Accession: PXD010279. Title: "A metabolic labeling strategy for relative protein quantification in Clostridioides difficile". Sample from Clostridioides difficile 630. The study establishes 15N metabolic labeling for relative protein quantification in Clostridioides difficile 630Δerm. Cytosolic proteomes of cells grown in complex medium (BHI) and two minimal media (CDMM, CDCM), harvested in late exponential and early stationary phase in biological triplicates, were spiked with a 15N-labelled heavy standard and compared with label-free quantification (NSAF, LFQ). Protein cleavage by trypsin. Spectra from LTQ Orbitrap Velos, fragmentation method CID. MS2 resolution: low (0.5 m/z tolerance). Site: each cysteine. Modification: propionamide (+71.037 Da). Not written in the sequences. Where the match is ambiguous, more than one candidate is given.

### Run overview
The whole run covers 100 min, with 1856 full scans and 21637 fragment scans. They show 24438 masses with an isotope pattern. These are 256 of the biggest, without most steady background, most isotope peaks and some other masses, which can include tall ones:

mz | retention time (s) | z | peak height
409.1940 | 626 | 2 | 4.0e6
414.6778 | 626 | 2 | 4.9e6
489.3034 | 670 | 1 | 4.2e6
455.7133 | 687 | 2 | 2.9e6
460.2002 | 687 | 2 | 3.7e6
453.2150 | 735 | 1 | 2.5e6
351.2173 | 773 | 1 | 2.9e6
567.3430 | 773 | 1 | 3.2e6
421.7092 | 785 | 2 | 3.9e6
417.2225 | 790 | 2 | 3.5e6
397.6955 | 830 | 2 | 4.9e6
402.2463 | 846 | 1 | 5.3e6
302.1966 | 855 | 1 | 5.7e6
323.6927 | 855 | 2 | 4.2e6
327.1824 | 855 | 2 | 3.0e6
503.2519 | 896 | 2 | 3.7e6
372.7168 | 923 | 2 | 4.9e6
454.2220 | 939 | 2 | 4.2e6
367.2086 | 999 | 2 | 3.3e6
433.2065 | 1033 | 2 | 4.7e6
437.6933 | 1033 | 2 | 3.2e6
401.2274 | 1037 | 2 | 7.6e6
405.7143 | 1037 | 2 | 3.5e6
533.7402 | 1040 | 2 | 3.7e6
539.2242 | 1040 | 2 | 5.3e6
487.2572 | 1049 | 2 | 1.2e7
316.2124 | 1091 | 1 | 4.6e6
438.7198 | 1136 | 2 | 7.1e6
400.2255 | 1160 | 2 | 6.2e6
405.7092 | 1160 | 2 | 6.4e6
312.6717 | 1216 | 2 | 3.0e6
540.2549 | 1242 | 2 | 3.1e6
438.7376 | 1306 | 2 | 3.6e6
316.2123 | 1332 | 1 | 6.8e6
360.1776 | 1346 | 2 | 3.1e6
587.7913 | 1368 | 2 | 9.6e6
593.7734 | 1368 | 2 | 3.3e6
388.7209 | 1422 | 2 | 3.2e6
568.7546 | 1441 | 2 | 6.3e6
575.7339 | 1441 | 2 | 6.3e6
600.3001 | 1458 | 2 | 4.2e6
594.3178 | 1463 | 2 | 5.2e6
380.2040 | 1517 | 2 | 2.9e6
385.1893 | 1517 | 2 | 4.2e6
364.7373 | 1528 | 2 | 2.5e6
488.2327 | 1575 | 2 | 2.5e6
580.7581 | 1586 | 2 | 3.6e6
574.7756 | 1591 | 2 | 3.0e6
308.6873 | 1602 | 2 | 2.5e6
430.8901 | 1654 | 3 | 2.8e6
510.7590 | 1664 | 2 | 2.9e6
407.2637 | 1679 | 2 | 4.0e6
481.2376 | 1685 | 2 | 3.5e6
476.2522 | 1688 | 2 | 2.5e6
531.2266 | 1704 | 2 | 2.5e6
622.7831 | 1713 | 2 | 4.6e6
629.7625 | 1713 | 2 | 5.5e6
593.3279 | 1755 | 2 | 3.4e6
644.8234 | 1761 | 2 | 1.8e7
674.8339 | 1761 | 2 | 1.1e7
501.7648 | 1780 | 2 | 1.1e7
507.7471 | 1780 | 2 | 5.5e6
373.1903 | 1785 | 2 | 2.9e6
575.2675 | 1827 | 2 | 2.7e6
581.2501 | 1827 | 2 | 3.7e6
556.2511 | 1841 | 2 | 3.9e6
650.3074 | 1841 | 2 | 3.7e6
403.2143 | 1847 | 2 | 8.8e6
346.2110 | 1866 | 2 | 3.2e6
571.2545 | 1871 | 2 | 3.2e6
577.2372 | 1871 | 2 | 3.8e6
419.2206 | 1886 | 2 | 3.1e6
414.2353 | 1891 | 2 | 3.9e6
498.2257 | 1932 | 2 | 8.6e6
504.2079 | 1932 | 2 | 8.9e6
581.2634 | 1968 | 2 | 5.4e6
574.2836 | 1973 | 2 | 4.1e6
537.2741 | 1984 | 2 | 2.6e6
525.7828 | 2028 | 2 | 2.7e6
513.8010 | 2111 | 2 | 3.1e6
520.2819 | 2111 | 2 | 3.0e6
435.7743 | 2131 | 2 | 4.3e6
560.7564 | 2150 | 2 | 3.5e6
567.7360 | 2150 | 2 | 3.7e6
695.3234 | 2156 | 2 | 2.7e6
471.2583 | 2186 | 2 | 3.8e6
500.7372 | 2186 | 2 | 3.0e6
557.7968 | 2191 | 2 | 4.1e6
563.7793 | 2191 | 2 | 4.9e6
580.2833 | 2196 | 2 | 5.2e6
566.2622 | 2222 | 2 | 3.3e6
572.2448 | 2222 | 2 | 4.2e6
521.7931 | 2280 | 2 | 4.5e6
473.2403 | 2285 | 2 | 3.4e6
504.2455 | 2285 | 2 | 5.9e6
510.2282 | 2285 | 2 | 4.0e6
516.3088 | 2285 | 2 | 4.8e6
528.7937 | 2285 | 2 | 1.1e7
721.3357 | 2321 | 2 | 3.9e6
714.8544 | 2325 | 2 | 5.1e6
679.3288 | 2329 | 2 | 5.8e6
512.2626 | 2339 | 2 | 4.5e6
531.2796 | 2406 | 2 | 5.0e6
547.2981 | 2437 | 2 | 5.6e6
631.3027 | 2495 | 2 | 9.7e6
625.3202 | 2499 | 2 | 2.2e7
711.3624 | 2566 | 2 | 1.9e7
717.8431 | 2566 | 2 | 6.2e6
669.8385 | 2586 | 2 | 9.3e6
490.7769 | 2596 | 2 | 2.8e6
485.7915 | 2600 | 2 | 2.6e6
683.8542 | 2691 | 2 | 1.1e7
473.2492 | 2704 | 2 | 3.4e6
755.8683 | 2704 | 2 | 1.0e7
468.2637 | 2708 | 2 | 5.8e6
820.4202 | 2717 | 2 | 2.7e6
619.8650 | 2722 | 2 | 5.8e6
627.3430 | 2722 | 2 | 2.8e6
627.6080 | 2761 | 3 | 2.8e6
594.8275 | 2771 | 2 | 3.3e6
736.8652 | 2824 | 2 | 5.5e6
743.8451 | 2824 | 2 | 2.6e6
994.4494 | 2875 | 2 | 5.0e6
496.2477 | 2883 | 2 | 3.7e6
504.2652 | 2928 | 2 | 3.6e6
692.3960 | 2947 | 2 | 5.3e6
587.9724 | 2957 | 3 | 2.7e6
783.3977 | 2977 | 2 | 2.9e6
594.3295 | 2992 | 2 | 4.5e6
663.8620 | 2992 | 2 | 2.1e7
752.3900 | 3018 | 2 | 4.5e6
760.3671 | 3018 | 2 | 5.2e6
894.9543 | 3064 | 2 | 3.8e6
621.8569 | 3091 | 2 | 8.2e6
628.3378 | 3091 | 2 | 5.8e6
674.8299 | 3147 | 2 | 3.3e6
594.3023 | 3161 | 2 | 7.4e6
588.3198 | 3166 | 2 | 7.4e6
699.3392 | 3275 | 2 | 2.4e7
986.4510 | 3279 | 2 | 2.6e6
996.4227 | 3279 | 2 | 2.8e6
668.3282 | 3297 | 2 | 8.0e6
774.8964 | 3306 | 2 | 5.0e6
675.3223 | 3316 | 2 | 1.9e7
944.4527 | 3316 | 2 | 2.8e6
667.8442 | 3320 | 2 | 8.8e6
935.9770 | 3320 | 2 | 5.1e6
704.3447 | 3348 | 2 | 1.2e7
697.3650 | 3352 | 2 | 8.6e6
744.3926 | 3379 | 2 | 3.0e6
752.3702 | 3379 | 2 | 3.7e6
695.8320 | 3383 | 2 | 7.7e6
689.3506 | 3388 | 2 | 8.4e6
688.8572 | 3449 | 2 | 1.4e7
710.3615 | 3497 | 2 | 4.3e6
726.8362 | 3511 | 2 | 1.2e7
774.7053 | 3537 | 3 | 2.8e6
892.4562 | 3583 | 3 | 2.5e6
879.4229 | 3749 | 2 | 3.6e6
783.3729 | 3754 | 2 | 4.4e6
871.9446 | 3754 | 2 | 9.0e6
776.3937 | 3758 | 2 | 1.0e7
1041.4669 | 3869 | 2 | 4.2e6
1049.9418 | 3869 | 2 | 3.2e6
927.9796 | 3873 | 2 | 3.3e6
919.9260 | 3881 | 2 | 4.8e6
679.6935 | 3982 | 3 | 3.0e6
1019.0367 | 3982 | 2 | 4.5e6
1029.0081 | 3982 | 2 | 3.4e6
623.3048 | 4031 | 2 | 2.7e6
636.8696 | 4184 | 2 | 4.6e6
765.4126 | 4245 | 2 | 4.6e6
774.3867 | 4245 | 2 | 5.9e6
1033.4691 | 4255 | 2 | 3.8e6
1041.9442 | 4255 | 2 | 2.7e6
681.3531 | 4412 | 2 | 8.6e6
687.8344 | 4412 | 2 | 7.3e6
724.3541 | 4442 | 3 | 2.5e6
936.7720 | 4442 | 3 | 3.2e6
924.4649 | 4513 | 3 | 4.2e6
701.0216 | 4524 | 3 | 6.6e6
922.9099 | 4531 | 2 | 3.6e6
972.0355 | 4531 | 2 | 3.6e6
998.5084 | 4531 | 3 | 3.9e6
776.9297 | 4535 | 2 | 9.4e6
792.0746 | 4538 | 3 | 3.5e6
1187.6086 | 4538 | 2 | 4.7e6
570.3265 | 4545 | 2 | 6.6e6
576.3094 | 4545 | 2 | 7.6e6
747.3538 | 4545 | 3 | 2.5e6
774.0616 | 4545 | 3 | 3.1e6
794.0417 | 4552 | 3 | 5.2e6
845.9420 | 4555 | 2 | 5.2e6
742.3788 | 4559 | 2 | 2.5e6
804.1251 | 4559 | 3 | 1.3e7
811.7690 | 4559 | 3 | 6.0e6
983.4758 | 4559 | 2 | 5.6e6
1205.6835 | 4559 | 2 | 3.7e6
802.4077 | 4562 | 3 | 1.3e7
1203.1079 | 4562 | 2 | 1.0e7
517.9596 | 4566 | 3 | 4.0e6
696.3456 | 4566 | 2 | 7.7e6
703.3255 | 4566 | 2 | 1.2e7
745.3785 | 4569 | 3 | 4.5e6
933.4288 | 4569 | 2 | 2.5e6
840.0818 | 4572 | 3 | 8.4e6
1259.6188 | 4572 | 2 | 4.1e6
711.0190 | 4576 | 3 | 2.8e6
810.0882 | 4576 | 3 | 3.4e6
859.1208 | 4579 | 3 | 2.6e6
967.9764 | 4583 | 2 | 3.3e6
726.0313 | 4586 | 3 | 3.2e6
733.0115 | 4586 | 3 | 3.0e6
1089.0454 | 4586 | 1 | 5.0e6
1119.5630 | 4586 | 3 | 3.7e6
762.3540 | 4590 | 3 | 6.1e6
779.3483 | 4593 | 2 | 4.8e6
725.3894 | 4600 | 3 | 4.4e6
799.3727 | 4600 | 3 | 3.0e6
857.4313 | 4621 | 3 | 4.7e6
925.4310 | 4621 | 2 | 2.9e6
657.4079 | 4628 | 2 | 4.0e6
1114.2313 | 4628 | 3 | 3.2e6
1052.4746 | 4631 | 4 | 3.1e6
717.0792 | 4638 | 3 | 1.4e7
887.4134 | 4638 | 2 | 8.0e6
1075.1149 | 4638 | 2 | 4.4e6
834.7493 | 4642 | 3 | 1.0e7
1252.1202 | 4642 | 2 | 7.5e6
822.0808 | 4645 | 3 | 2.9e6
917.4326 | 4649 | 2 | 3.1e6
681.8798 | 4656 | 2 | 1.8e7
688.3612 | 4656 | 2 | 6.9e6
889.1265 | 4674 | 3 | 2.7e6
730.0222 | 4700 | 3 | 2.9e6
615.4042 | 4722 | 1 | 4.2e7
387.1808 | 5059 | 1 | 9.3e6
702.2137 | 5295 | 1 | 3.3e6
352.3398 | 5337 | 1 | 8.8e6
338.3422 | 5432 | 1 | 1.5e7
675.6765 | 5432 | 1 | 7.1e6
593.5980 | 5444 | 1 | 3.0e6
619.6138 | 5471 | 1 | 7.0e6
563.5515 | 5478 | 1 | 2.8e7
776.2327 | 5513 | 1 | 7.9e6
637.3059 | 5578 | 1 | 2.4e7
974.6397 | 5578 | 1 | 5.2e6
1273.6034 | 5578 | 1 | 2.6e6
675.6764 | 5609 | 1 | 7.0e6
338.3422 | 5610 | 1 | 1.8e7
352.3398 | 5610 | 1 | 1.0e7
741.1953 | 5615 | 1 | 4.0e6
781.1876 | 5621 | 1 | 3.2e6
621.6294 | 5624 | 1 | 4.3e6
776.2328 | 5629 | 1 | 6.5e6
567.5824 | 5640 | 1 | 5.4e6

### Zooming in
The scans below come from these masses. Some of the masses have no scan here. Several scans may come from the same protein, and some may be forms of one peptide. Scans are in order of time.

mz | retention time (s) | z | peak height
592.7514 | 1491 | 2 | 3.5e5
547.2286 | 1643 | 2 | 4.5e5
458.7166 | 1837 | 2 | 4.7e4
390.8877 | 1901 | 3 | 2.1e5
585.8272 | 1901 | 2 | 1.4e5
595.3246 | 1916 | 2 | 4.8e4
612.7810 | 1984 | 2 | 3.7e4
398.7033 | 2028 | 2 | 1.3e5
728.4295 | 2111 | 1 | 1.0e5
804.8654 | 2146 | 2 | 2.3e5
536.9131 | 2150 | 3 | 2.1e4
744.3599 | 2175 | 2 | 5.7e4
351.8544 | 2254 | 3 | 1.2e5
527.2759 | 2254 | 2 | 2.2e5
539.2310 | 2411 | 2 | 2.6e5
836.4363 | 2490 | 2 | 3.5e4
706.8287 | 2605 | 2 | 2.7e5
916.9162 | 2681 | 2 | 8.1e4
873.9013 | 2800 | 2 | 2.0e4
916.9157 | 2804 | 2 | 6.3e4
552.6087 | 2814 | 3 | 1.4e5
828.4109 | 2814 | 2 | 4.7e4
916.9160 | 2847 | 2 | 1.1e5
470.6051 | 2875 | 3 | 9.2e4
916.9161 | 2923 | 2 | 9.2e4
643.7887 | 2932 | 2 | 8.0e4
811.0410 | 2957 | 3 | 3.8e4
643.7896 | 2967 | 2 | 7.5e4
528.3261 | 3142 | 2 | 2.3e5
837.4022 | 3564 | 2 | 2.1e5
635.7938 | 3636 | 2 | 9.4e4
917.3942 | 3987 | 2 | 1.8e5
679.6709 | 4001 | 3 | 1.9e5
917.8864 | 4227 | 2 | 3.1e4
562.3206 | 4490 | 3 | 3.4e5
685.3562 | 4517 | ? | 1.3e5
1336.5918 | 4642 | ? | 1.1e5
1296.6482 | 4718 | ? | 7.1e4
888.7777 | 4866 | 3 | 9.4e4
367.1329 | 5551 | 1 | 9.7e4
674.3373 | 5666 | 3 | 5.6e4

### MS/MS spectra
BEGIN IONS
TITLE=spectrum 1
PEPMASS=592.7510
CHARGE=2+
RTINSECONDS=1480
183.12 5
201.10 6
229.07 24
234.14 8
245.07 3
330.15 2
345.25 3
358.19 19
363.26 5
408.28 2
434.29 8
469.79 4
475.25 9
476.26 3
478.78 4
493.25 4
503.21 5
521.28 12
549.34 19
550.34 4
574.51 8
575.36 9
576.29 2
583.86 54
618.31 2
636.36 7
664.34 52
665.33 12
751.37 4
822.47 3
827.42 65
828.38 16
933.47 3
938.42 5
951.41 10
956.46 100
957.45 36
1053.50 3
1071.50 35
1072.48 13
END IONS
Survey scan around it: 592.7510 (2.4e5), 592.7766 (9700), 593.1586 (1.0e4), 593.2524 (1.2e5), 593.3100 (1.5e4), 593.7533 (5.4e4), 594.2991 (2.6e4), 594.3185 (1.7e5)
Fragment assignments: a2 201.10 | b2 229.07 | y2 234.14 | a3 330.15 | y3-H2O 345.25 | b3 358.19 | y3 363.26 | y4 434.29 | y8-H2O++ 469.79 | y8++ 478.78 | a4 493.25 | b4-H2O 503.21 | b4 521.28 | y5 549.34 | y5 isotope 550.34 | parent-H2O++ 583.86 | b5-H2O 618.31 | b5 636.36 | y6 664.34 | y6 isotope 665.33 | b6 751.37 | b7 822.47 | y7 827.42 | y7 isotope 828.38 | b8-H2O 933.47 | y8-H2O 938.42 | b8 951.41 | y8 956.46 | y8 isotope 957.45 | y9-H2O 1053.50 | y9 1071.50 | y9 isotope 1072.48
Top candidate: IDEYDDAESK [99%]

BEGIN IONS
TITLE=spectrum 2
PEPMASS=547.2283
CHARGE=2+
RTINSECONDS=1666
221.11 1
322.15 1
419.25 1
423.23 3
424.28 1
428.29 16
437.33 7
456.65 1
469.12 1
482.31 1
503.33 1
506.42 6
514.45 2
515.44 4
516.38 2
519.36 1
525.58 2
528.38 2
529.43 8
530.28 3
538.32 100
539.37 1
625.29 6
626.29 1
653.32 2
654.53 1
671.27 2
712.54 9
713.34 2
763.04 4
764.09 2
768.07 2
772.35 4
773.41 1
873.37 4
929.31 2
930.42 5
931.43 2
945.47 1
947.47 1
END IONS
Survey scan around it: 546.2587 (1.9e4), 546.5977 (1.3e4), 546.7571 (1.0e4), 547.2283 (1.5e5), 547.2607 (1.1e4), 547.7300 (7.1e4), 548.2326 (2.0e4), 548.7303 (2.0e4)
Fragment assignments: y3 423.23 | y3 isotope 424.28 | y7-H2O++ 428.29 | y7++ 437.33 | y5 625.29 | y5 isotope 626.29 | b6 671.27 | y6 772.35 | y6 isotope 773.41 | y7 873.37 | b8-H2O 929.31 | y8 930.42 | y8 isotope 931.43
Top candidate: YGTM(ox)SDFEK [99%]

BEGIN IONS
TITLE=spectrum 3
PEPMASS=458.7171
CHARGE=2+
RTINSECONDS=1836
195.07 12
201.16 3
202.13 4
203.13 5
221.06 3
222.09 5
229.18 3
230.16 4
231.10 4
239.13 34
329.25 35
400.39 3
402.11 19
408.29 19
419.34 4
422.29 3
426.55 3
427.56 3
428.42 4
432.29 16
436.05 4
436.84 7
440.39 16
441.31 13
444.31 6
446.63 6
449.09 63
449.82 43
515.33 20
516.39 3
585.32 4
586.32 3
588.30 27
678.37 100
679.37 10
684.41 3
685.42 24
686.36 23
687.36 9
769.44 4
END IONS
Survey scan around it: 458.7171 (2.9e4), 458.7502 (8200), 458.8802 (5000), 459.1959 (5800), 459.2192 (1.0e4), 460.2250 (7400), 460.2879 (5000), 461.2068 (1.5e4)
Fragment assignments: b2-H2O 221.06 | b2 239.13 | y3 329.25 | b3 402.11 | y7++ 408.29 | y4 444.31 | parent-H2O++ 449.82 | y5 515.33 | y5 isotope 516.39 | b5 588.30 | y6 678.37 | y6 isotope 679.37
Top candidate: THYADGPR [99%]

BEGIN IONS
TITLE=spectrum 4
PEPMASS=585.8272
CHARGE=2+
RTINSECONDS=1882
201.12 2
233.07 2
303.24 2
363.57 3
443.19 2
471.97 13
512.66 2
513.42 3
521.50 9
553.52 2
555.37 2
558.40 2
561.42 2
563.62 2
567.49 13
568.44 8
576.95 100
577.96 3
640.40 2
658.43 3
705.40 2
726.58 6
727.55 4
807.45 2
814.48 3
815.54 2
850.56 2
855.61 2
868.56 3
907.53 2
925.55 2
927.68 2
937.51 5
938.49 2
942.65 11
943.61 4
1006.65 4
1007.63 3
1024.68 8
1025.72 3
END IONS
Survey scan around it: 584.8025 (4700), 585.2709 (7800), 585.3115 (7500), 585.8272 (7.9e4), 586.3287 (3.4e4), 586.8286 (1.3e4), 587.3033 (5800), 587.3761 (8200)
Fragment assignments: a2 201.12 | y9++ 471.97 | y5 513.42 | y10++ 521.50 | parent-H2O++ 576.95 | b6-H2O 640.40 | b6 658.43 | y7 726.58 | b8-H2O 850.56 | b8 868.56 | b9-H2O 907.53 | b9 925.55 | y9 942.65 | y9 isotope 943.61 | b10-H2O 1006.65
Top candidate: EVSEGRPIGVK [99%]

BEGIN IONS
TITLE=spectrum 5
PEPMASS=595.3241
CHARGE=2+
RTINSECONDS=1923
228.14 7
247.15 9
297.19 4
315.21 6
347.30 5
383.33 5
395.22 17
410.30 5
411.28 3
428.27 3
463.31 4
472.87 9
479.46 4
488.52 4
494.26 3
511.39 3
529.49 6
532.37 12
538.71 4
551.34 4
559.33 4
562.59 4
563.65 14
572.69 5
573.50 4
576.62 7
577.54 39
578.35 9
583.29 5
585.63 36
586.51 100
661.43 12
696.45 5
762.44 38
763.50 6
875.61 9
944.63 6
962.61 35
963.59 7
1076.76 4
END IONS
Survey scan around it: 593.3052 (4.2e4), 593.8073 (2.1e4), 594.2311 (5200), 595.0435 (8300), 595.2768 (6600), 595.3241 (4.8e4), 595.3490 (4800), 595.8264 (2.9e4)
Fragment assignments: b2 228.14 | b3-H2O 297.19 | b3 315.21 | y3 347.30 | b4-H2O 410.30 | b4 428.27 | y9-H2O++ 472.87 | b5-H2O 511.39 | b5 529.49 | y5 532.37 | parent-H2O++ 586.51 | y6 661.43 | y7 762.44 | y7 isotope 763.50 | y8 875.61 | y9-H2O 944.63 | y9 962.61 | y9 isotope 963.59 | y10 1076.76
Top candidate: INSLTEGQSLK [99%]

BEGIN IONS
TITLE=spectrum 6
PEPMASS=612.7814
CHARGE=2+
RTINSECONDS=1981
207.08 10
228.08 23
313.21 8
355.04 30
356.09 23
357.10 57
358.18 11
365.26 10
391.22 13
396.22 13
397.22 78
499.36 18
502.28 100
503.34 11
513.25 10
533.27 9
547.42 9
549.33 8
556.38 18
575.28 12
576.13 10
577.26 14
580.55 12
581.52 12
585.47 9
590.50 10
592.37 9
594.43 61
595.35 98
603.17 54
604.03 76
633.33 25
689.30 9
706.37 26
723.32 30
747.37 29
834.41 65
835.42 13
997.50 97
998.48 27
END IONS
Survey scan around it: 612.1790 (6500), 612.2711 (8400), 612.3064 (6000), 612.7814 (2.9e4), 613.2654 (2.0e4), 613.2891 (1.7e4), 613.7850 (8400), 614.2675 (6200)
Fragment assignments: b2 228.08 | b3 391.22 | y8++ 499.36 | y4 502.28 | y4 isotope 503.34 | y9-H2O++ 547.42 | y9++ 556.38 | b5-NH3 575.28 | b5 592.37 | parent-H2O++ 604.03 | y5 633.33 | b6-NH3 706.37 | b6 723.32 | y6 747.37 | y7 834.41 | y7 isotope 835.42 | y8 997.50 | y8 isotope 998.48
Top candidate: LNYSNMPEEK [99%]

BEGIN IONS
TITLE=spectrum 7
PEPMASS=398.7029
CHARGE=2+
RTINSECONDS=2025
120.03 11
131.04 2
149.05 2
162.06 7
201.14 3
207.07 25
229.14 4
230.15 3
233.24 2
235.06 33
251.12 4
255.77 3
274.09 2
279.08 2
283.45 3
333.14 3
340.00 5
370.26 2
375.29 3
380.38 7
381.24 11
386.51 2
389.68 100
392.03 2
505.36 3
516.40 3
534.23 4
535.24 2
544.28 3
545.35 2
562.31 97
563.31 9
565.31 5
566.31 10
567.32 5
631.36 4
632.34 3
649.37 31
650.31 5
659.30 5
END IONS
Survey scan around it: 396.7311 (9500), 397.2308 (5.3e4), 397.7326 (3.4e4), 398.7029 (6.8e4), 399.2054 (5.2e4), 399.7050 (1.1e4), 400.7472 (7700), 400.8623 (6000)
Fragment assignments: a2 207.07 | b2 235.06 | b3-H2O 274.09 | y2 333.14 | parent-H2O++ 389.68 | y4 505.36 | y5-H2O 544.28 | y5 562.31 | y5 isotope 563.31 | y6-H2O 631.36 | y6 649.37 | b6 650.31
Top candidate: FSGTAWK [99%]

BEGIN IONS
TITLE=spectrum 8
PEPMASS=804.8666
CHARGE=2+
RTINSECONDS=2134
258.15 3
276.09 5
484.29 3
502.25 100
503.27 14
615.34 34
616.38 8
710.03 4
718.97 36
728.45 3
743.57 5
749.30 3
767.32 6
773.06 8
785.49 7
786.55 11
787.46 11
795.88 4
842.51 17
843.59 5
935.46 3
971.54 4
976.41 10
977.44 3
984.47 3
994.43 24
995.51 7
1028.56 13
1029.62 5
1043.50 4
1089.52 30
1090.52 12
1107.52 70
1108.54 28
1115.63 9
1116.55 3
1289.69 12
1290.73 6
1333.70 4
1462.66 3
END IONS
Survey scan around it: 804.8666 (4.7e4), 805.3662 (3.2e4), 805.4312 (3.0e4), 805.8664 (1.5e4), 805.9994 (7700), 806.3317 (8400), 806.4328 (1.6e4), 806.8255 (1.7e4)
Fragment assignments: y2-H2O 258.15 | y2 276.09 | y4-H2O 484.29 | y4 502.25 | y4 isotope 503.27 | y5 615.34 | y5 isotope 616.38 | y13-H2O++ 710.03 | y13++ 718.97 | y6 728.45 | b7-H2O 749.30 | b7 767.32 | y7 785.49 | parent-H2O++ 795.88 | y8 842.51 | y8 isotope 843.59 | y9 971.54 | b10-H2O 976.41 | b10 994.43 | b10 isotope 995.51 | y10 1028.56 | y10 isotope 1029.62 | b11-H2O 1089.52 | b11-H2O isotope 1090.52 | b11 1107.52 | b11 isotope 1108.54 | y11 1115.63 | y11 isotope 1116.55 | y12 1289.69 | y12 isotope 1290.73 | b13 1333.70 | b14 1462.66
Top candidate: TAM(ox)CSGEGGILPEEK [99%]

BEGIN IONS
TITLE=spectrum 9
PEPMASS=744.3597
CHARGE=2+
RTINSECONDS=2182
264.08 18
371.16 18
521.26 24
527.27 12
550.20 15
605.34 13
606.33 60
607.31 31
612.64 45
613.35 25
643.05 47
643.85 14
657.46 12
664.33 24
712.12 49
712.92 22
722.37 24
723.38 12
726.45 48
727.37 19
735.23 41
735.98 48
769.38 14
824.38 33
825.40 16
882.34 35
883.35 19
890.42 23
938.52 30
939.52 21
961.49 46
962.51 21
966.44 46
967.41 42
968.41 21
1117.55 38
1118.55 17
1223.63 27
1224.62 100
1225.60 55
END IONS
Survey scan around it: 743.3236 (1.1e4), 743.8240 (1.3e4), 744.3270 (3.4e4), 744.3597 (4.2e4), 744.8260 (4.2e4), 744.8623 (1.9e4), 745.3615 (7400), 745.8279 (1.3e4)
Fragment assignments: b3 371.16 | b5 527.27 | y12++ 657.46 | parent-H2O++ 735.23 | y7 890.42 | y8 961.49 | y8 isotope 962.51 | y10 1117.55 | y10 isotope 1118.55
Top candidate: CPVGVATQDEELR [90%]

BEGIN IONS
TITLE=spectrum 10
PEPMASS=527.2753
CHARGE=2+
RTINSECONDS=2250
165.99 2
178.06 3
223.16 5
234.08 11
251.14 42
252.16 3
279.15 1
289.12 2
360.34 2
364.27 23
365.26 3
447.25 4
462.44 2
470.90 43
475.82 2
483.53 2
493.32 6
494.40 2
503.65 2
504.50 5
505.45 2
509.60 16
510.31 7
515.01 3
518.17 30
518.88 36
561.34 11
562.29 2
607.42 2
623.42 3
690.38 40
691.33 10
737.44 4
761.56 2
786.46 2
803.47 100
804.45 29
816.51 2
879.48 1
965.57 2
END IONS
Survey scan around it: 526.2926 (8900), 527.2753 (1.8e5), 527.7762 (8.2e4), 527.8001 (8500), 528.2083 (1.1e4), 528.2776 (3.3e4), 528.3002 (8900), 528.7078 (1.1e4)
Fragment assignments: a2 223.16 | b2-NH3 234.08 | b2 251.14 | b3 364.27 | b3 isotope 365.26 | y4 447.25 | y8++ 470.90 | b4 493.32 | b4 isotope 494.40 | parent-H2O++ 518.17 | y5 561.34 | y5 isotope 562.29 | b5 607.42 | y6 690.38 | y6 isotope 691.33 | a7 737.44 | y7 803.47 | y7 isotope 804.45 | b8 879.48
Top candidate: LHIENSANR [99%]

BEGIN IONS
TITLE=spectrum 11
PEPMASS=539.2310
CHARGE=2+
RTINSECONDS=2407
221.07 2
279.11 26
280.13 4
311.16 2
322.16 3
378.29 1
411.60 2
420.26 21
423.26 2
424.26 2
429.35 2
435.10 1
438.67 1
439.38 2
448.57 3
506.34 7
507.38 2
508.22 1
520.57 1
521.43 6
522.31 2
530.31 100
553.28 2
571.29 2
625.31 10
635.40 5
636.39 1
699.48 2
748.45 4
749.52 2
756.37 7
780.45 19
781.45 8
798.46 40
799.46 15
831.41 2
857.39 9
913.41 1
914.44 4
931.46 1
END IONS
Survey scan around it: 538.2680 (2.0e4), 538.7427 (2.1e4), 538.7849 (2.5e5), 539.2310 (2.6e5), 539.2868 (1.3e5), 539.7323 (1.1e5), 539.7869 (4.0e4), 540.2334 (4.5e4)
Compared with scan 2, this peptide measures about 15.99 Da lighter. Shared peaks include scan 2's y3 and y5. Shifted by that mass, divided by the ion's charge: that scan's y6 to 756.37, y7 to 857.39, y7++ to 429.35, y8 to 914.44.
Fragment assignments: b2 221.07 | b3 322.16 | y7-H2O++ 420.26 | y3 423.26 | y7++ 429.35 | parent-H2O++ 530.31 | y5 625.31 | y6 756.37 | y7 857.39 | y8 914.44
Top candidate: YGTMSDFEK [99%]

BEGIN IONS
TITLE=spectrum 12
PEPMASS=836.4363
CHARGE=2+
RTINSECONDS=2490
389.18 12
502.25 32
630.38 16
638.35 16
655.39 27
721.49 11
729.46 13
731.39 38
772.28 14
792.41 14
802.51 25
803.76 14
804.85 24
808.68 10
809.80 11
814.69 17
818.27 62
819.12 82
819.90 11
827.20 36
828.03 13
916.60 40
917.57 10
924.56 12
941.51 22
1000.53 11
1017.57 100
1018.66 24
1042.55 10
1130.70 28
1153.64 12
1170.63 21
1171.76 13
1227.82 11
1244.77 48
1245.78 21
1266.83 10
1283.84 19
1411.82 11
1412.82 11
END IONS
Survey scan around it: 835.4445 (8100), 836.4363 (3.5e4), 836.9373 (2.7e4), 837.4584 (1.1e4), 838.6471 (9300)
Fragment assignments: y3 389.18 | y4 502.25 | y5 630.38 | b6-NH3 638.35 | b6 655.39 | y13++ 729.46 | y6 731.39 | y7 802.51 | parent-H2O++ 827.20 | y8 916.60 | y8 isotope 917.57 | b9-NH3 924.56 | b9 941.51 | y9-NH3 1000.53 | y9 1017.57 | y9 isotope 1018.66 | b10 1042.55 | y10 1130.70 | b11-NH3 1153.64 | b11 1170.63 | b11 isotope 1171.76 | y11 1244.77 | y11 isotope 1245.78 | b12 1283.84 | b13 1411.82 | b13 isotope 1412.82
Top candidate: VDNVNLTNATQLQNK [99%]

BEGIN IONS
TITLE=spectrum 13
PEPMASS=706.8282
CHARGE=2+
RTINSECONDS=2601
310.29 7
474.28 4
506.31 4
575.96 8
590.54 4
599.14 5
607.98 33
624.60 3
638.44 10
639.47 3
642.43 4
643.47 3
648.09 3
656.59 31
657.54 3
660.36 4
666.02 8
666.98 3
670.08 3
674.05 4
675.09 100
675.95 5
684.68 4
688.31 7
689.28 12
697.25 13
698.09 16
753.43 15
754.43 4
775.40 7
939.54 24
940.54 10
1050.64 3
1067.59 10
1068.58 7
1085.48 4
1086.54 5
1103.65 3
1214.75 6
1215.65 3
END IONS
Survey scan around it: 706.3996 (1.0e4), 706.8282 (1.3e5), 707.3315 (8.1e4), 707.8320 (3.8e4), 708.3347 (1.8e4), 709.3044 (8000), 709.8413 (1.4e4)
Fragment assignments: y2 310.29 | b4 474.28 | y4-H2O 506.31 | y9++ 607.98 | y5 638.44 | y5 isotope 639.47 | b5-H2O 642.43 | y10++ 656.59 | b5 660.36 | parent-H2O++ 698.09 | y6 753.43 | y6 isotope 754.43 | b6 775.40 | y7 939.54 | y7 isotope 940.54 | y8-NH3 1050.64 | y8 1067.59 | y8 isotope 1068.58 | b9-H2O 1085.48 | b9-NH3 1086.54 | b9 1103.65 | y9 1214.75 | y9 isotope 1215.65
Top candidate: TPM(ox)QWDNTIYK [99%]

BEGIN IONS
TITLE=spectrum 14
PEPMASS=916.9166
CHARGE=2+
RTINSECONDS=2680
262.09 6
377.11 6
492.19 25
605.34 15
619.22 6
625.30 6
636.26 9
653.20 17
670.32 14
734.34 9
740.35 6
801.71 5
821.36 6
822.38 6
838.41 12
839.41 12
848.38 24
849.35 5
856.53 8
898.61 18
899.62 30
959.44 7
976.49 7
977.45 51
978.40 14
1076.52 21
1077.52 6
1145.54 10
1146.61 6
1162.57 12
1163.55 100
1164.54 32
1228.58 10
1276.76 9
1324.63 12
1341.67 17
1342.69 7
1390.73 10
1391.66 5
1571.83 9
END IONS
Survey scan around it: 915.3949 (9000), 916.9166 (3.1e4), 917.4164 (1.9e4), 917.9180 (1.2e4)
Fragment assignments: y2 262.09 | y3 377.11 | y4 492.19 | y5 605.34 | b6-NH3 653.20 | b6 670.32 | y6 734.34 | b7-NH3 740.35 | b8-H2O 838.41 | y7 848.38 | y7 isotope 849.35 | b8 856.53 | y8-H2O 959.44 | y8 977.45 | y8 isotope 978.40 | y9 1076.52 | y9 isotope 1077.52 | y10-H2O 1145.54 | y10 1163.55 | y10 isotope 1164.54 | b11 1228.58 | y11 1276.76 | b12-NH3 1324.63 | b12 1341.67 | b12 isotope 1342.69 | y12 1390.73 | y12 isotope 1391.66 | b14 1571.83
Top candidate: VNNDNISVENELN(deam)DSR [98%]

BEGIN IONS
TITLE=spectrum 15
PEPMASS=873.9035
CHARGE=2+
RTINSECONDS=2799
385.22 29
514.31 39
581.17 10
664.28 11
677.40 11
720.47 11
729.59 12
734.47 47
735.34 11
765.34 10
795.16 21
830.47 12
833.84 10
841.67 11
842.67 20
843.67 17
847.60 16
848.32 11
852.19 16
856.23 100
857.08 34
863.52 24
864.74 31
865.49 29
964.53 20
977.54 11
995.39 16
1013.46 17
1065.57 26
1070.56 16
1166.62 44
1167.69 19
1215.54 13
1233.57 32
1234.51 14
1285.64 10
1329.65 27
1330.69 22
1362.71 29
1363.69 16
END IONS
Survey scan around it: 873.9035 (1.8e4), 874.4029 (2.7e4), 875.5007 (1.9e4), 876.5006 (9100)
Fragment assignments: y3 385.22 | y4 514.31 | b5 581.17 | b6-H2O 664.28 | y5 677.40 | y12++ 729.59 | y6 734.47 | y6 isotope 735.34 | b7-H2O 765.34 | y13++ 795.16 | y14++ 830.47 | y7 863.52 | parent-H2O++ 864.74 | y8 964.53 | b9-H2O 995.39 | b9 1013.46 | y9 1065.57 | b10 1070.56 | y10 1166.62 | y10 isotope 1167.69 | b11-H2O 1215.54 | b11 1233.57 | b11 isotope 1234.51 | y11 1329.65 | y11 isotope 1330.69 | b12 1362.71 | b12 isotope 1363.69
Top candidate: SAMQYTTTEGYEPLR [99%]

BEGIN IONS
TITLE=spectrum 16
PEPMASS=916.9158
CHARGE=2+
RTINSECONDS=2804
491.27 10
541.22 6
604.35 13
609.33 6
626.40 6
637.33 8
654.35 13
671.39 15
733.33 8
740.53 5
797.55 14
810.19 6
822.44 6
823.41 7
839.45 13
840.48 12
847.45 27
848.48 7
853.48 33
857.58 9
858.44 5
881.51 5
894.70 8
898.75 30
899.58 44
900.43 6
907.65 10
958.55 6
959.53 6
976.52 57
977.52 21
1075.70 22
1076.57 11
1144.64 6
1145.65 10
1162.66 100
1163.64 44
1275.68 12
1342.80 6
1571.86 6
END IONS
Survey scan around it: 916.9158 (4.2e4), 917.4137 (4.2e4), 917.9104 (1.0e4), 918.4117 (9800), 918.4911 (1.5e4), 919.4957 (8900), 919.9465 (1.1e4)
Fragment assignments: y4 491.27 | b5-NH3 541.22 | y5 604.35 | b6-NH3 654.35 | b6 671.39 | y6 733.33 | b7-H2O 740.53 | b8-H2O 839.45 | y7 847.45 | y7 isotope 848.48 | b8 857.58 | b8 isotope 858.44 | y8-NH3 959.53 | y8 976.52 | y8 isotope 977.52 | y9 1075.70 | y9 isotope 1076.57 | y10-H2O 1144.64 | y10-NH3 1145.65 | y10 1162.66 | y10 isotope 1163.64 | y11 1275.68 | b12 1342.80 | b14 1571.86
Top candidate: VNN(deam)DNISVENELNDSR [50%]; alternatively VN(deam)NDNISVENELNDSR [40%]; alternatively VNNDN(deam)ISVENELNDSR [10%]

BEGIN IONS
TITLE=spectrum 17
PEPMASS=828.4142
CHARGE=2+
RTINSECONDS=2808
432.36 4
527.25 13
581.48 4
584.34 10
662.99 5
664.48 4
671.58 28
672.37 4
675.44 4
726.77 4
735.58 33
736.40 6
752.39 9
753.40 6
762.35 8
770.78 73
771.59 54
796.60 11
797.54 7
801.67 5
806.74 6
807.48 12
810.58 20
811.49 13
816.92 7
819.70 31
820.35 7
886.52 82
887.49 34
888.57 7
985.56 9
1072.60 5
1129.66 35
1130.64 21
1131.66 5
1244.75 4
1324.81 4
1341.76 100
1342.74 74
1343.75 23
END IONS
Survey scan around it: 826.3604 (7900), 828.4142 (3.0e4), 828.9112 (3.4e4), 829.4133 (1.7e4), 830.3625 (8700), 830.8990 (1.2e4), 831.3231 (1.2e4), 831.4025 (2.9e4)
Fragment assignments: b5 527.25 | b6 584.34 | y12++ 671.58 | y5 675.44 | y13++ 735.58 | b8-H2O 752.39 | y14++ 770.78 | parent-H2O++ 819.70 | y7 886.52 | y7 isotope 887.49 | y8 985.56 | y9 1072.60 | y10 1129.66 | y10 isotope 1130.64 | y11 1244.75 | y12-NH3 1324.81 | y12 1341.76 | y12 isotope 1342.74
Top candidate: DAKPDGSVPNNWISR [99%]

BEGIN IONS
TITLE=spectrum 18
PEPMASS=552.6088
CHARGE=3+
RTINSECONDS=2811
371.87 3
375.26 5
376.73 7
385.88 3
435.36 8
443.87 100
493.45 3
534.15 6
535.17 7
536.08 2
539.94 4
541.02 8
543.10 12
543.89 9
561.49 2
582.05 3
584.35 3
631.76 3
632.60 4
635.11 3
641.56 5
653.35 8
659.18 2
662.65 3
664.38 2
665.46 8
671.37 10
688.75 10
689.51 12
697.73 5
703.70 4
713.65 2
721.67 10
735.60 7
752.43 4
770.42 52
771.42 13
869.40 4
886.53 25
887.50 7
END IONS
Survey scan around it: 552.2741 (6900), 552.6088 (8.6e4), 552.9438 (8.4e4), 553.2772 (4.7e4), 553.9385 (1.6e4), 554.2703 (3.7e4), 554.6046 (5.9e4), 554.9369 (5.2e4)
The same neutral mass as scan 17, in a different charge state and at about the same time. Recurring here: scan 17's b6, y7 and y13++.
Fragment assignments: y3 375.26 | b8++ 385.88 | y7++ 443.87 | y8++ 493.45 | y4 561.49 | b6 584.35 | b12++ 641.56 | b7-H2O 653.35 | b7 or y12++ 671.37 | b13-H2O++ 688.75 | y13++ 735.60 | b8 770.42 | b8 isotope 771.42 | y7 886.53 | y7 isotope 887.50
Top candidate: DAKPDGSVPNNWISR [99%]

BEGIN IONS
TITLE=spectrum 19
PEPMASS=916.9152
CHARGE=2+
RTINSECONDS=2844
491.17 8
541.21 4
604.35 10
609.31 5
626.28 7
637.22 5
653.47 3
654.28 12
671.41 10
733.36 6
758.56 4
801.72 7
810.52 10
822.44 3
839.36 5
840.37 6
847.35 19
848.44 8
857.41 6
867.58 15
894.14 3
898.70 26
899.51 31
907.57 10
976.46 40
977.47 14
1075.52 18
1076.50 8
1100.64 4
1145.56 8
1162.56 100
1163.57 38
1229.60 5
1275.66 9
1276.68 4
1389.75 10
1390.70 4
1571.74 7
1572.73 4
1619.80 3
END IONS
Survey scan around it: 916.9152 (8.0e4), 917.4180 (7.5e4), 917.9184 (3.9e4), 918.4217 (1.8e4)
Fragment assignments: y4 491.17 | b5-NH3 541.21 | y5 604.35 | b6-NH3 654.28 | b6 671.41 | y6 733.36 | y14++ 810.52 | b8-H2O 839.36 | b8-NH3 840.37 | y7 847.35 | y7 isotope 848.44 | b8 857.41 | y15++ 867.58 | y8 976.46 | y8 isotope 977.47 | y9 1075.52 | y9 isotope 1076.50 | b10 1100.64 | y10-NH3 1145.56 | y10 1162.56 | y10 isotope 1163.57 | b11 1229.60 | y11 1275.66 | y11 isotope 1276.68 | y12 1389.75 | y12 isotope 1390.70 | b14 1571.74 | b14 isotope 1572.73 | y14 1619.80
Top candidate: VNN(deam)DNISVENELNDSR [65%]; alternatively VNNDN(deam)ISVENELNDSR [20%]; alternatively VN(deam)NDNISVENELNDSR [5%]

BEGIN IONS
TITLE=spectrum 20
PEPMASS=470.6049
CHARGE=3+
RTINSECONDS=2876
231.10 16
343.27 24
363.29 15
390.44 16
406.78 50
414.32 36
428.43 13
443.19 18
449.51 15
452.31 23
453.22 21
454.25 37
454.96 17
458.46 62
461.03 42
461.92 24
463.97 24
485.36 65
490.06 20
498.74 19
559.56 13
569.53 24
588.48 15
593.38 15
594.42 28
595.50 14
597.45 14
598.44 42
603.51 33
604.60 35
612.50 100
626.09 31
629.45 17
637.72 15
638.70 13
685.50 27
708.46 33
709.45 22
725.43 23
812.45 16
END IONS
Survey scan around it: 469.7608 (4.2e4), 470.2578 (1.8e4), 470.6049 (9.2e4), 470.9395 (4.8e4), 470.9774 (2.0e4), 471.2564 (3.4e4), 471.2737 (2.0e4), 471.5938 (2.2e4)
Fragment assignments: y7++ 343.27 | b7++ 363.29 | b8++ 406.78 | y4 414.32 | b9-H2O++ 454.25 | y5 485.36 | b10-H2O++ 490.06 | b10++ 498.74 | b6-H2O 594.42 | b6-H2O isotope 595.50 | y6 598.44 | y12++ 612.50 | y7 685.50 | b7 725.43 | b8 812.45
Top candidate: GEAKPELSLAPVAK [90%]

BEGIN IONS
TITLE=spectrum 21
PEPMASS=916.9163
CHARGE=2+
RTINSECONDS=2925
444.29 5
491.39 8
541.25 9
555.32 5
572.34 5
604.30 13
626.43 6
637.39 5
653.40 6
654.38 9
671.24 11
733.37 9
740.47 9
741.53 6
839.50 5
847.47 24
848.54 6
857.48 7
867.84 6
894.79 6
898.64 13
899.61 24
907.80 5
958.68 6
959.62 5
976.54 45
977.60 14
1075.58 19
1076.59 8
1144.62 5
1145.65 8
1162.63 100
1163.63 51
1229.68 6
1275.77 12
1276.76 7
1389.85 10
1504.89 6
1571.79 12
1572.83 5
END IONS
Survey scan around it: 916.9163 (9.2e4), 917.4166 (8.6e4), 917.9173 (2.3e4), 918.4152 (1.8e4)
Fragment assignments: b4 444.29 | y4 491.39 | b5-NH3 541.25 | y5 604.30 | b6-H2O 653.40 | b6-NH3 654.38 | b6 671.24 | y6 733.37 | b7-H2O 740.47 | b8-H2O 839.50 | y7 847.47 | y7 isotope 848.54 | b8 857.48 | y8 976.54 | y8 isotope 977.60 | y9 1075.58 | y9 isotope 1076.59 | y10-H2O 1144.62 | y10-NH3 1145.65 | y10 1162.63 | y10 isotope 1163.63 | b11 1229.68 | y11 1275.77 | y11 isotope 1276.76 | y12 1389.85 | y13 1504.89 | b14 1571.79 | b14 isotope 1572.83
Top candidate: VN(deam)NDNISVENELNDSR [55%]; alternatively VNN(deam)DNISVENELNDSR [45%]

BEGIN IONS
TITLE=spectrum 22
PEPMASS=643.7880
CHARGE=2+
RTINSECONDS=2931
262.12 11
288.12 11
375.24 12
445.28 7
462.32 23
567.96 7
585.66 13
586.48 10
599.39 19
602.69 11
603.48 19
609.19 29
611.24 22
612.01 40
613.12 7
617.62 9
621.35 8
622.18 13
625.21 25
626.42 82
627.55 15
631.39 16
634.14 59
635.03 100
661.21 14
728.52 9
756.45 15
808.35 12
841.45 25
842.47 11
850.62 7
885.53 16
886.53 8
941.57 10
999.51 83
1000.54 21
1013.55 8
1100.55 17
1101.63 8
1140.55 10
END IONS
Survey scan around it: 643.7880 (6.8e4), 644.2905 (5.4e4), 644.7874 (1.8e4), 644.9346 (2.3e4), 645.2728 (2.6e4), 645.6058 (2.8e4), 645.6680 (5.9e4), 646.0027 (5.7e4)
Fragment assignments: y2 262.12 | b2 288.12 | y3 375.24 | y4-NH3 445.28 | y4 462.32 | parent-H2O++ 635.03 | b5-NH3 661.21 | y6 756.45 | b6-NH3 808.35 | y7 885.53 | y7 isotope 886.53 | y8 999.51 | y8 isotope 1000.54 | y9 1100.55 | y9 isotope 1101.63 | b9 1140.55
Top candidate: WTNEM(ox)FSLDK [99%]

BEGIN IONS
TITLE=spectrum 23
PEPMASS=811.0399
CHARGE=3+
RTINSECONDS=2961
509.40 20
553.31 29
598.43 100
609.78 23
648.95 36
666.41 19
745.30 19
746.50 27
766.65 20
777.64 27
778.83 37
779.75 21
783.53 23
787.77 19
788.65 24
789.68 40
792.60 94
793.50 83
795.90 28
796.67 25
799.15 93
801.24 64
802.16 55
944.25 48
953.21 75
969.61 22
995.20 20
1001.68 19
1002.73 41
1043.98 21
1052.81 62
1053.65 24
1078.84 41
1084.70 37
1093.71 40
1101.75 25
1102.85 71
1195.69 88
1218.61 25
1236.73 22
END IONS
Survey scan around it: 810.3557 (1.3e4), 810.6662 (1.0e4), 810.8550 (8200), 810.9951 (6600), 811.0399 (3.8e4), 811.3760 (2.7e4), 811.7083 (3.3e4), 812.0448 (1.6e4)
Fragment assignments: y4 553.31 | y9++ 598.43 | b12-H2O++ 609.78 | y10++ 648.95 | y5 666.41 | y16++ 953.21 | y7 969.61 | y17++ 1002.73 | y18-H2O++ 1043.98 | y18++ 1052.81 | b19++ 1078.84 | y19++ 1102.85 | y9 1195.69 | b12-H2O 1218.61 | b12 1236.73
Top candidate: NIVTVGEM(ox)SSTTPEECINYTR [90%]

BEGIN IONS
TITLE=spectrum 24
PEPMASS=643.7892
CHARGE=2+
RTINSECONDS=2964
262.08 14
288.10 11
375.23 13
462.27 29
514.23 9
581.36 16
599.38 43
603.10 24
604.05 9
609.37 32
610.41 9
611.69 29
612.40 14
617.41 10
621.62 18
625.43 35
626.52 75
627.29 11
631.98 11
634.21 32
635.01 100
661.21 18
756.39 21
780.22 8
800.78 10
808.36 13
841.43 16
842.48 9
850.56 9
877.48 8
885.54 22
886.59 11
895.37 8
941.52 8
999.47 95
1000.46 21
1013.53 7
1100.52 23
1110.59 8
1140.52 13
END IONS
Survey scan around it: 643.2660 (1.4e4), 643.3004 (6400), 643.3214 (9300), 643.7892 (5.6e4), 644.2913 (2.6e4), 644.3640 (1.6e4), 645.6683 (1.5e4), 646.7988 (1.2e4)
The same precursor as scan 22. The peaks in common include that scan's b9, y2, y3, y4, y6, y7, y8 and y9.
Fragment assignments: y2 262.08 | b2 288.10 | y3 375.23 | y4 462.27 | b4-NH3 514.23 | y5 609.37 | y5 isotope 610.41 | parent-H2O++ 635.01 | b5-NH3 661.21 | y6 756.39 | b6-NH3 808.36 | y7 885.54 | y7 isotope 886.59 | b7-NH3 895.37 | y8 999.47 | y8 isotope 1000.46 | y9 1100.52 | b9 1140.52
Top candidate: WTNEM(ox)FSLDK [99%]

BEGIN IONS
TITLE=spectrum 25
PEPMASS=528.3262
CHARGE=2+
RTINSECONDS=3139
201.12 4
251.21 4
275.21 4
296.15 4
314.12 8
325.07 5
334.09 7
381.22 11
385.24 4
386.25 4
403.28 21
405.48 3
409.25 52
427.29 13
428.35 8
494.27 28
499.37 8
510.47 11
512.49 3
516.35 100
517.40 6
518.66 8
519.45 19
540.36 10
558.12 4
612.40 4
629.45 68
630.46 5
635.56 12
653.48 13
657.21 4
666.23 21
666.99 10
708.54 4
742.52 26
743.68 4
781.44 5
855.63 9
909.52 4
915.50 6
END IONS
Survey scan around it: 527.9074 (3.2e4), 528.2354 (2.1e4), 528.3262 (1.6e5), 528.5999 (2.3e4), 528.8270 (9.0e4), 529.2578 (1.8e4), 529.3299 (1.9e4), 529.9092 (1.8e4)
Fragment assignments: b2 201.12 | y2 275.21 | b3-H2O 296.15 | b3 314.12 | y3-H2O 385.24 | y3-NH3 386.25 | y3 403.28 | b4-H2O 409.25 | b4 427.29 | y4-NH3 499.37 | y4 516.35 | y4 isotope 517.40 | parent-H2O++ 519.45 | b5 540.36 | y5-NH3 612.40 | y5 629.45 | y5 isotope 630.46 | b6-H2O 635.56 | b6 653.48 | y6 742.52 | y6 isotope 743.68 | b7 781.44 | y7 855.63
Top candidate: EALLILQQK [50%]; alternatively EALIILQQK [50%]

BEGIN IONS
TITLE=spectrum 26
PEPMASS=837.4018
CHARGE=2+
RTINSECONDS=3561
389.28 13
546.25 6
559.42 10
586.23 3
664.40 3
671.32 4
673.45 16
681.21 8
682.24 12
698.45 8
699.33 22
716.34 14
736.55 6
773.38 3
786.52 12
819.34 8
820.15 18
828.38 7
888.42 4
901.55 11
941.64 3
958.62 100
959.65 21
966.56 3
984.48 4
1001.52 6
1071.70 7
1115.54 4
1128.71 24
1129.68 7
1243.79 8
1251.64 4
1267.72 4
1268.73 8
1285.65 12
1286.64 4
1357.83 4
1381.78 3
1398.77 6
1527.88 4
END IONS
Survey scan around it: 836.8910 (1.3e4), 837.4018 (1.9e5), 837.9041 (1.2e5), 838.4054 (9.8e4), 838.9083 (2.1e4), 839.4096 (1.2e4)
Fragment assignments: y3 389.28 | b5 546.25 | y5 559.42 | b6-NH3 586.23 | y6 673.45 | b7-H2O 698.45 | b7-NH3 699.33 | b7 716.34 | y14++ 736.55 | b8 773.38 | y7 786.52 | parent-H2O++ 828.38 | b9 888.42 | y8 901.55 | y9-NH3 941.64 | y9 958.62 | y9 isotope 959.65 | b10-NH3 984.48 | b10 1001.52 | y10 1071.70 | b11 1115.54 | y11 1128.71 | y11 isotope 1129.68 | y12 1243.79 | b13-H2O 1267.72 | b13-NH3 1268.73 | b13 1285.65 | b13 isotope 1286.64 | y13 1357.83 | b14-NH3 1381.78 | b14 1398.77 | b15 1527.88
Top candidate: DSNNDGIGDINGIIEK [99%]

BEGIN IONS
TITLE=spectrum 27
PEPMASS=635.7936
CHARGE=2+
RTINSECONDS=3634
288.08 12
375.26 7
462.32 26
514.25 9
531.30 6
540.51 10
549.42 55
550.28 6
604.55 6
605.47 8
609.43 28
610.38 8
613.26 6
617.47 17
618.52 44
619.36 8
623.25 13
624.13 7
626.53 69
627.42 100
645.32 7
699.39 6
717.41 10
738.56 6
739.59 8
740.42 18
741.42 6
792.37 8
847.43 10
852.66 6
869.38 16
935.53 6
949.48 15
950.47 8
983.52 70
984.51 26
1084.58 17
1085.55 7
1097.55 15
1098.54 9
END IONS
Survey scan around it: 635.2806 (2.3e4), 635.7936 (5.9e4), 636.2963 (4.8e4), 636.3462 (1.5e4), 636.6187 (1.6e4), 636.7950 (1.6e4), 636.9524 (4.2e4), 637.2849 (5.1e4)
Against scan 22, the neutral mass is about 15.99 Da lighter. The peaks in common include that scan's b2, y3 and y4. Moved by the same mass: scan 22's y6 to 740.42, y7 to 869.38, y8 to 983.52, y9 to 1084.58.
Fragment assignments: b2 288.08 | y3 375.26 | y4 462.32 | b4-NH3 514.25 | b4 531.30 | y5 609.43 | y5 isotope 610.38 | parent-H2O++ 626.53 | b5-NH3 645.32 | y6 740.42 | y6 isotope 741.42 | b6-NH3 792.37 | y7 869.38 | y8 983.52 | y8 isotope 984.51 | y9 1084.58 | y9 isotope 1085.55
Top candidate: WTNEMFSLDK [99%]

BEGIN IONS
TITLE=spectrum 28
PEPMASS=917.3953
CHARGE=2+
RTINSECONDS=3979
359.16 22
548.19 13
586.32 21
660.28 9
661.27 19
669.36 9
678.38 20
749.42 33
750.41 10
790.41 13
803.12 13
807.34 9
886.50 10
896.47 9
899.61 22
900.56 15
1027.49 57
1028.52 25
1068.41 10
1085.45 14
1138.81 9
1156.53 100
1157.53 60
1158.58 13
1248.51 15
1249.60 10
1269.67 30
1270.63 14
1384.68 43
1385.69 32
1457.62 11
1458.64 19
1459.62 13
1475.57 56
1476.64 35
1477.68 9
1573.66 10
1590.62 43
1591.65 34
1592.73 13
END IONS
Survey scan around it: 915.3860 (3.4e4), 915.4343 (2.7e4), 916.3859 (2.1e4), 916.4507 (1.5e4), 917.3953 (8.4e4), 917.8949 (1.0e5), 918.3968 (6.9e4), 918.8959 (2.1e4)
Fragment assignments: y3 359.16 | b5-NH3 548.19 | y5 586.32 | b6-H2O 660.28 | b6-NH3 661.27 | b6 678.38 | y6 749.42 | y6 isotope 750.41 | b7-NH3 790.41 | y13++ 803.12 | b7 807.34 | y8 1027.49 | y8 isotope 1028.52 | b9-NH3 1068.41 | b9 1085.45 | y9 1156.53 | y9 isotope 1157.53 | b10 1248.51 | b10 isotope 1249.60 | y10 1269.67 | y10 isotope 1270.63 | y11 1384.68 | y11 isotope 1385.69 | b12-H2O 1457.62 | b12-NH3 1458.64 | b12-NH3 isotope 1459.62 | b12 1475.57 | b12 isotope 1476.64 | b13-NH3 1573.66 | b13 1590.62 | b13 isotope 1591.65
Top candidate: DNGYDIEDYYNIDPK [99%]

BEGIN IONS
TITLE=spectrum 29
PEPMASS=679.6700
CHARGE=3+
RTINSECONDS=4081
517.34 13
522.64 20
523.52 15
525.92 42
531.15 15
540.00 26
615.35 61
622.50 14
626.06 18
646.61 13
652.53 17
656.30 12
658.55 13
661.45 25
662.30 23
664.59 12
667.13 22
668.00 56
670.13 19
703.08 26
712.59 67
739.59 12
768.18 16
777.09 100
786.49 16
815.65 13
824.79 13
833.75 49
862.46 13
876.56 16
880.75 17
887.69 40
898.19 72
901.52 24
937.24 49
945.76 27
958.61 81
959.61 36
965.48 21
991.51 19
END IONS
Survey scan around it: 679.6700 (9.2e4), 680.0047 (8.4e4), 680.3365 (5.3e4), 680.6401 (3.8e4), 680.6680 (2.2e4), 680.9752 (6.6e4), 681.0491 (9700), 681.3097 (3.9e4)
Fragment assignments: b10++ 540.00 | y12++ 622.50 | b12++ 626.06 | b6-H2O 661.45 | b14++ 739.59 | b15++ 768.18 | y7 786.49 | b16++ 824.79 | y8 or y17++ 901.52 | b18++ 945.76 | y9 958.61 | y9 isotope 959.61 | b9 965.48
Top candidate: SFKDSNNDGIGDINGIIEK isolated at M+1 [98%]

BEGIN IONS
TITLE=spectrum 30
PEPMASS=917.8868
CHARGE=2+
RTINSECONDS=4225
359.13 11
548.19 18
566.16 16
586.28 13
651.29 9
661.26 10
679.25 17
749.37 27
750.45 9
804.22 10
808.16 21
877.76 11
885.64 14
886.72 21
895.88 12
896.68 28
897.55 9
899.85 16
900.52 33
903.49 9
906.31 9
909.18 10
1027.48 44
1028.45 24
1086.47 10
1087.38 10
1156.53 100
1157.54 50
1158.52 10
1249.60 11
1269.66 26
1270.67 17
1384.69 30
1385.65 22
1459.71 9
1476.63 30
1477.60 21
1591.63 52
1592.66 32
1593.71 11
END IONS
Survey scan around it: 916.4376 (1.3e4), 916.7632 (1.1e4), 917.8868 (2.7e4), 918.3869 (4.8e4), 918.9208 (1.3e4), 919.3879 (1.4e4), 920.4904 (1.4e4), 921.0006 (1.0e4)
Compared with scan 28, this peptide measures about 0.98 Da heavier. Shared peaks include scan 28's y3, y5, y6, y8, y9, y10 and y11.
Fragment assignments: y3 359.13 | b5-H2O 548.19 | b5 566.16 | y5 586.28 | a6 651.29 | b6-H2O 661.26 | b6 679.25 | y6 749.37 | y6 isotope 750.45 | b8-NH3 906.31 | parent-H2O++ 909.18 | y8 1027.48 | y8 isotope 1028.45 | b9 1086.47 | y9 1156.53 | y9 isotope 1157.54 | b10 1249.60 | y10 1269.66 | y10 isotope 1270.67 | y11 1384.69 | y11 isotope 1385.65 | b12 1476.63 | b12 isotope 1477.60 | b13 1591.63 | b13 isotope 1592.66
Top candidate: DN(deam)GYDIEDYYNIDPK [95%]

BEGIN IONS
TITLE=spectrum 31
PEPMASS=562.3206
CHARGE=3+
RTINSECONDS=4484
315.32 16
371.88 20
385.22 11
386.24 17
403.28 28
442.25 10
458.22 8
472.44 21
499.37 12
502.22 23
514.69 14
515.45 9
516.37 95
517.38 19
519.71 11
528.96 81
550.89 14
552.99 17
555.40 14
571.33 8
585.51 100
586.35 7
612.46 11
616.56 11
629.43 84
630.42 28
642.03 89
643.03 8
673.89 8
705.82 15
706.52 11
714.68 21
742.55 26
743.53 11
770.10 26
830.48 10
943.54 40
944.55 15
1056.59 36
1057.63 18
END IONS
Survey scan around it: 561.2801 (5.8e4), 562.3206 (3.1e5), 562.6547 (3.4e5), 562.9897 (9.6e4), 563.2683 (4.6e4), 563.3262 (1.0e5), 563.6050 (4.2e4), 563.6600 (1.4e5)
Fragment assignments: y5++ 315.32 | y6++ or b7-NH3++ 371.88 | y3-H2O 385.22 | y3-NH3 386.24 | y3 403.28 | b9++ 472.44 | y4-NH3 499.37 | b5 502.22 | y13+++ 514.69 | y4 516.37 | y4 isotope 517.38 | b11++ 585.51 | y5-NH3 612.46 | y5 629.43 | b12++ 642.03 | y12++ 714.68 | y6 742.55 | y6 isotope 743.53 | b14++ 770.10 | b8 830.48 | b9 943.54 | b9 isotope 944.55 | b10 1056.59 | b10 isotope 1057.63
Top candidate: SGIDEKEALLILQQK [50%]; alternatively SGIDEKEALIILQQK [50%]

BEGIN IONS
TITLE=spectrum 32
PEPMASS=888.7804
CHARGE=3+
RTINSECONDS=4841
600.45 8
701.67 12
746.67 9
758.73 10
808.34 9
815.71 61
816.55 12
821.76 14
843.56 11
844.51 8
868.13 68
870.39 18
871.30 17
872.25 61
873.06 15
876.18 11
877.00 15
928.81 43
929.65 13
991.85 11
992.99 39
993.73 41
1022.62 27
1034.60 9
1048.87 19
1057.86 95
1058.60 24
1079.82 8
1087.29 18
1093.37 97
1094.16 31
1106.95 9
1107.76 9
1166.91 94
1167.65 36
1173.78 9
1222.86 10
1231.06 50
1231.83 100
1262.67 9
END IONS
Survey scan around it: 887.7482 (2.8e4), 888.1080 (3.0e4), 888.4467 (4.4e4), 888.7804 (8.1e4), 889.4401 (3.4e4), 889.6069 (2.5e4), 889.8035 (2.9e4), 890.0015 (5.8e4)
Fragment assignments: no ion series assigned
Top candidate: no confident match

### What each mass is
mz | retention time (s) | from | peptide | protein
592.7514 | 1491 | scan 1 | IDEYDDAESK | treA
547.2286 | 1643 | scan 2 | YGTM(ox)SDFEK | treA
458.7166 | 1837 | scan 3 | THYADGPR | treA
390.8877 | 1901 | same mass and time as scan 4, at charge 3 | EVSEGRPIGVK | Oxidative stress glutamate synthase (Q18A21)
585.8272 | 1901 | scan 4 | EVSEGRPIGVK | Oxidative stress glutamate synthase (Q18A21)
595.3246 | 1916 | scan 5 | INSLTEGQSLK | cwp8
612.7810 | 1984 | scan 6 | LNYSNMPEEK | Aminotransferase (Q181R8)
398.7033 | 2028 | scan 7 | FSGTAWK | treA
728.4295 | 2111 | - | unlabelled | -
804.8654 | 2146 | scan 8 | TAM(ox)CSGEGGILPEEK | Oxidative stress glutamate synthase (Q18A21)
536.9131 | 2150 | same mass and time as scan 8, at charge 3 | TAM(ox)CSGEGGILPEEK | Oxidative stress glutamate synthase (Q18A21)
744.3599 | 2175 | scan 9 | CPVGVATQDEELR | Oxidative stress glutamate synthase (Q18A21)
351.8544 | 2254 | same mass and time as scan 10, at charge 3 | LHIENSANR | Oxidative stress glutamate synthase (Q18A21)
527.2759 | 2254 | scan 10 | LHIENSANR | Oxidative stress glutamate synthase (Q18A21)
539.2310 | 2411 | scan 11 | YGTMSDFEK | treA
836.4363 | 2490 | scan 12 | VDNVNLTNATQLQNK | cwp8
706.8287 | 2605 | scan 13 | TPM(ox)QWDNTIYK | treA
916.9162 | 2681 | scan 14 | VNNDNISVENELN(deam)DSR | treA
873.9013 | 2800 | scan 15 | SAMQYTTTEGYEPLR | Aminotransferase (Q181R8)
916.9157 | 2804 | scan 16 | VNN(deam)DNISVENELNDSR (site uncertain) | treA
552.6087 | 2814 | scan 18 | DAKPDGSVPNNWISR | treA
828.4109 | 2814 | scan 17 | DAKPDGSVPNNWISR | treA
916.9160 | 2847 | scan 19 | VNN(deam)DNISVENELNDSR (site uncertain) | treA
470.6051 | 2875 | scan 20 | GEAKPELSLAPVAK | pgk
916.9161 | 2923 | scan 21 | VN(deam)NDNISVENELNDSR (site uncertain) | treA
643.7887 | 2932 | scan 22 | WTNEM(ox)FSLDK | treA
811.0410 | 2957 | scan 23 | NIVTVGEM(ox)SSTTPEECINYTR | treA
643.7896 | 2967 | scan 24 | WTNEM(ox)FSLDK | treA
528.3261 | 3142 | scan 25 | EALLILQQK (I or L uncertain) | treA
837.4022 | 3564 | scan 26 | DSNNDGIGDINGIIEK | treA
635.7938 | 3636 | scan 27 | WTNEMFSLDK | treA
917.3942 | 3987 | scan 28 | DNGYDIEDYYNIDPK | treA
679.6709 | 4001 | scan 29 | SFKDSNNDGIGDINGIIEK isolated at M+1 | treA
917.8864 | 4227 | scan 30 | DN(deam)GYDIEDYYNIDPK | treA
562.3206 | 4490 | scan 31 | SGIDEKEALLILQQK (I or L uncertain) | treA
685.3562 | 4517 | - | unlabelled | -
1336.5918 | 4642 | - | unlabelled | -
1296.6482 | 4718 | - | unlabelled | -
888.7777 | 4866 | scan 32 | unlabelled | -
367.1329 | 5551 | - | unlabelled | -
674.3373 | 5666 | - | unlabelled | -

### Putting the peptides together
- Scans 1, 2, 3, 7, 11, 13, 14, 16, 17, 18, 19, 21, 22, 23, 24, 25, 26, 27, 28, 29, 30 and 31: 14 peptides of Trehalose-6-phosphate hydrolase (treA, Q184S7). These scans cover residues 17-35, 59-82, 129-150, 224-231, 248-268, 293-302, 380-389, 398-412, 419-429 and 440-455 of its 555 residues.
- Scans 4, 8, 9 and 10: 4 peptides of Oxidative stress glutamate synthase (CD630_08280, Q18A21). These scans cover residues 185-199, 288-298, 409-421 and 424-432 of its 480 residues.
- Scans 5 and 12: 2 peptides of Cell wall binding protein cwp8 (cwp8, Q183N4). These scans cover residues 79-104 of its 631 residues.
- Scans 6 and 15: 2 peptides of Aminotransferase (CD630_36640, Q181R8). These scans cover residues 61-75 and 369-378 of its 398 residues.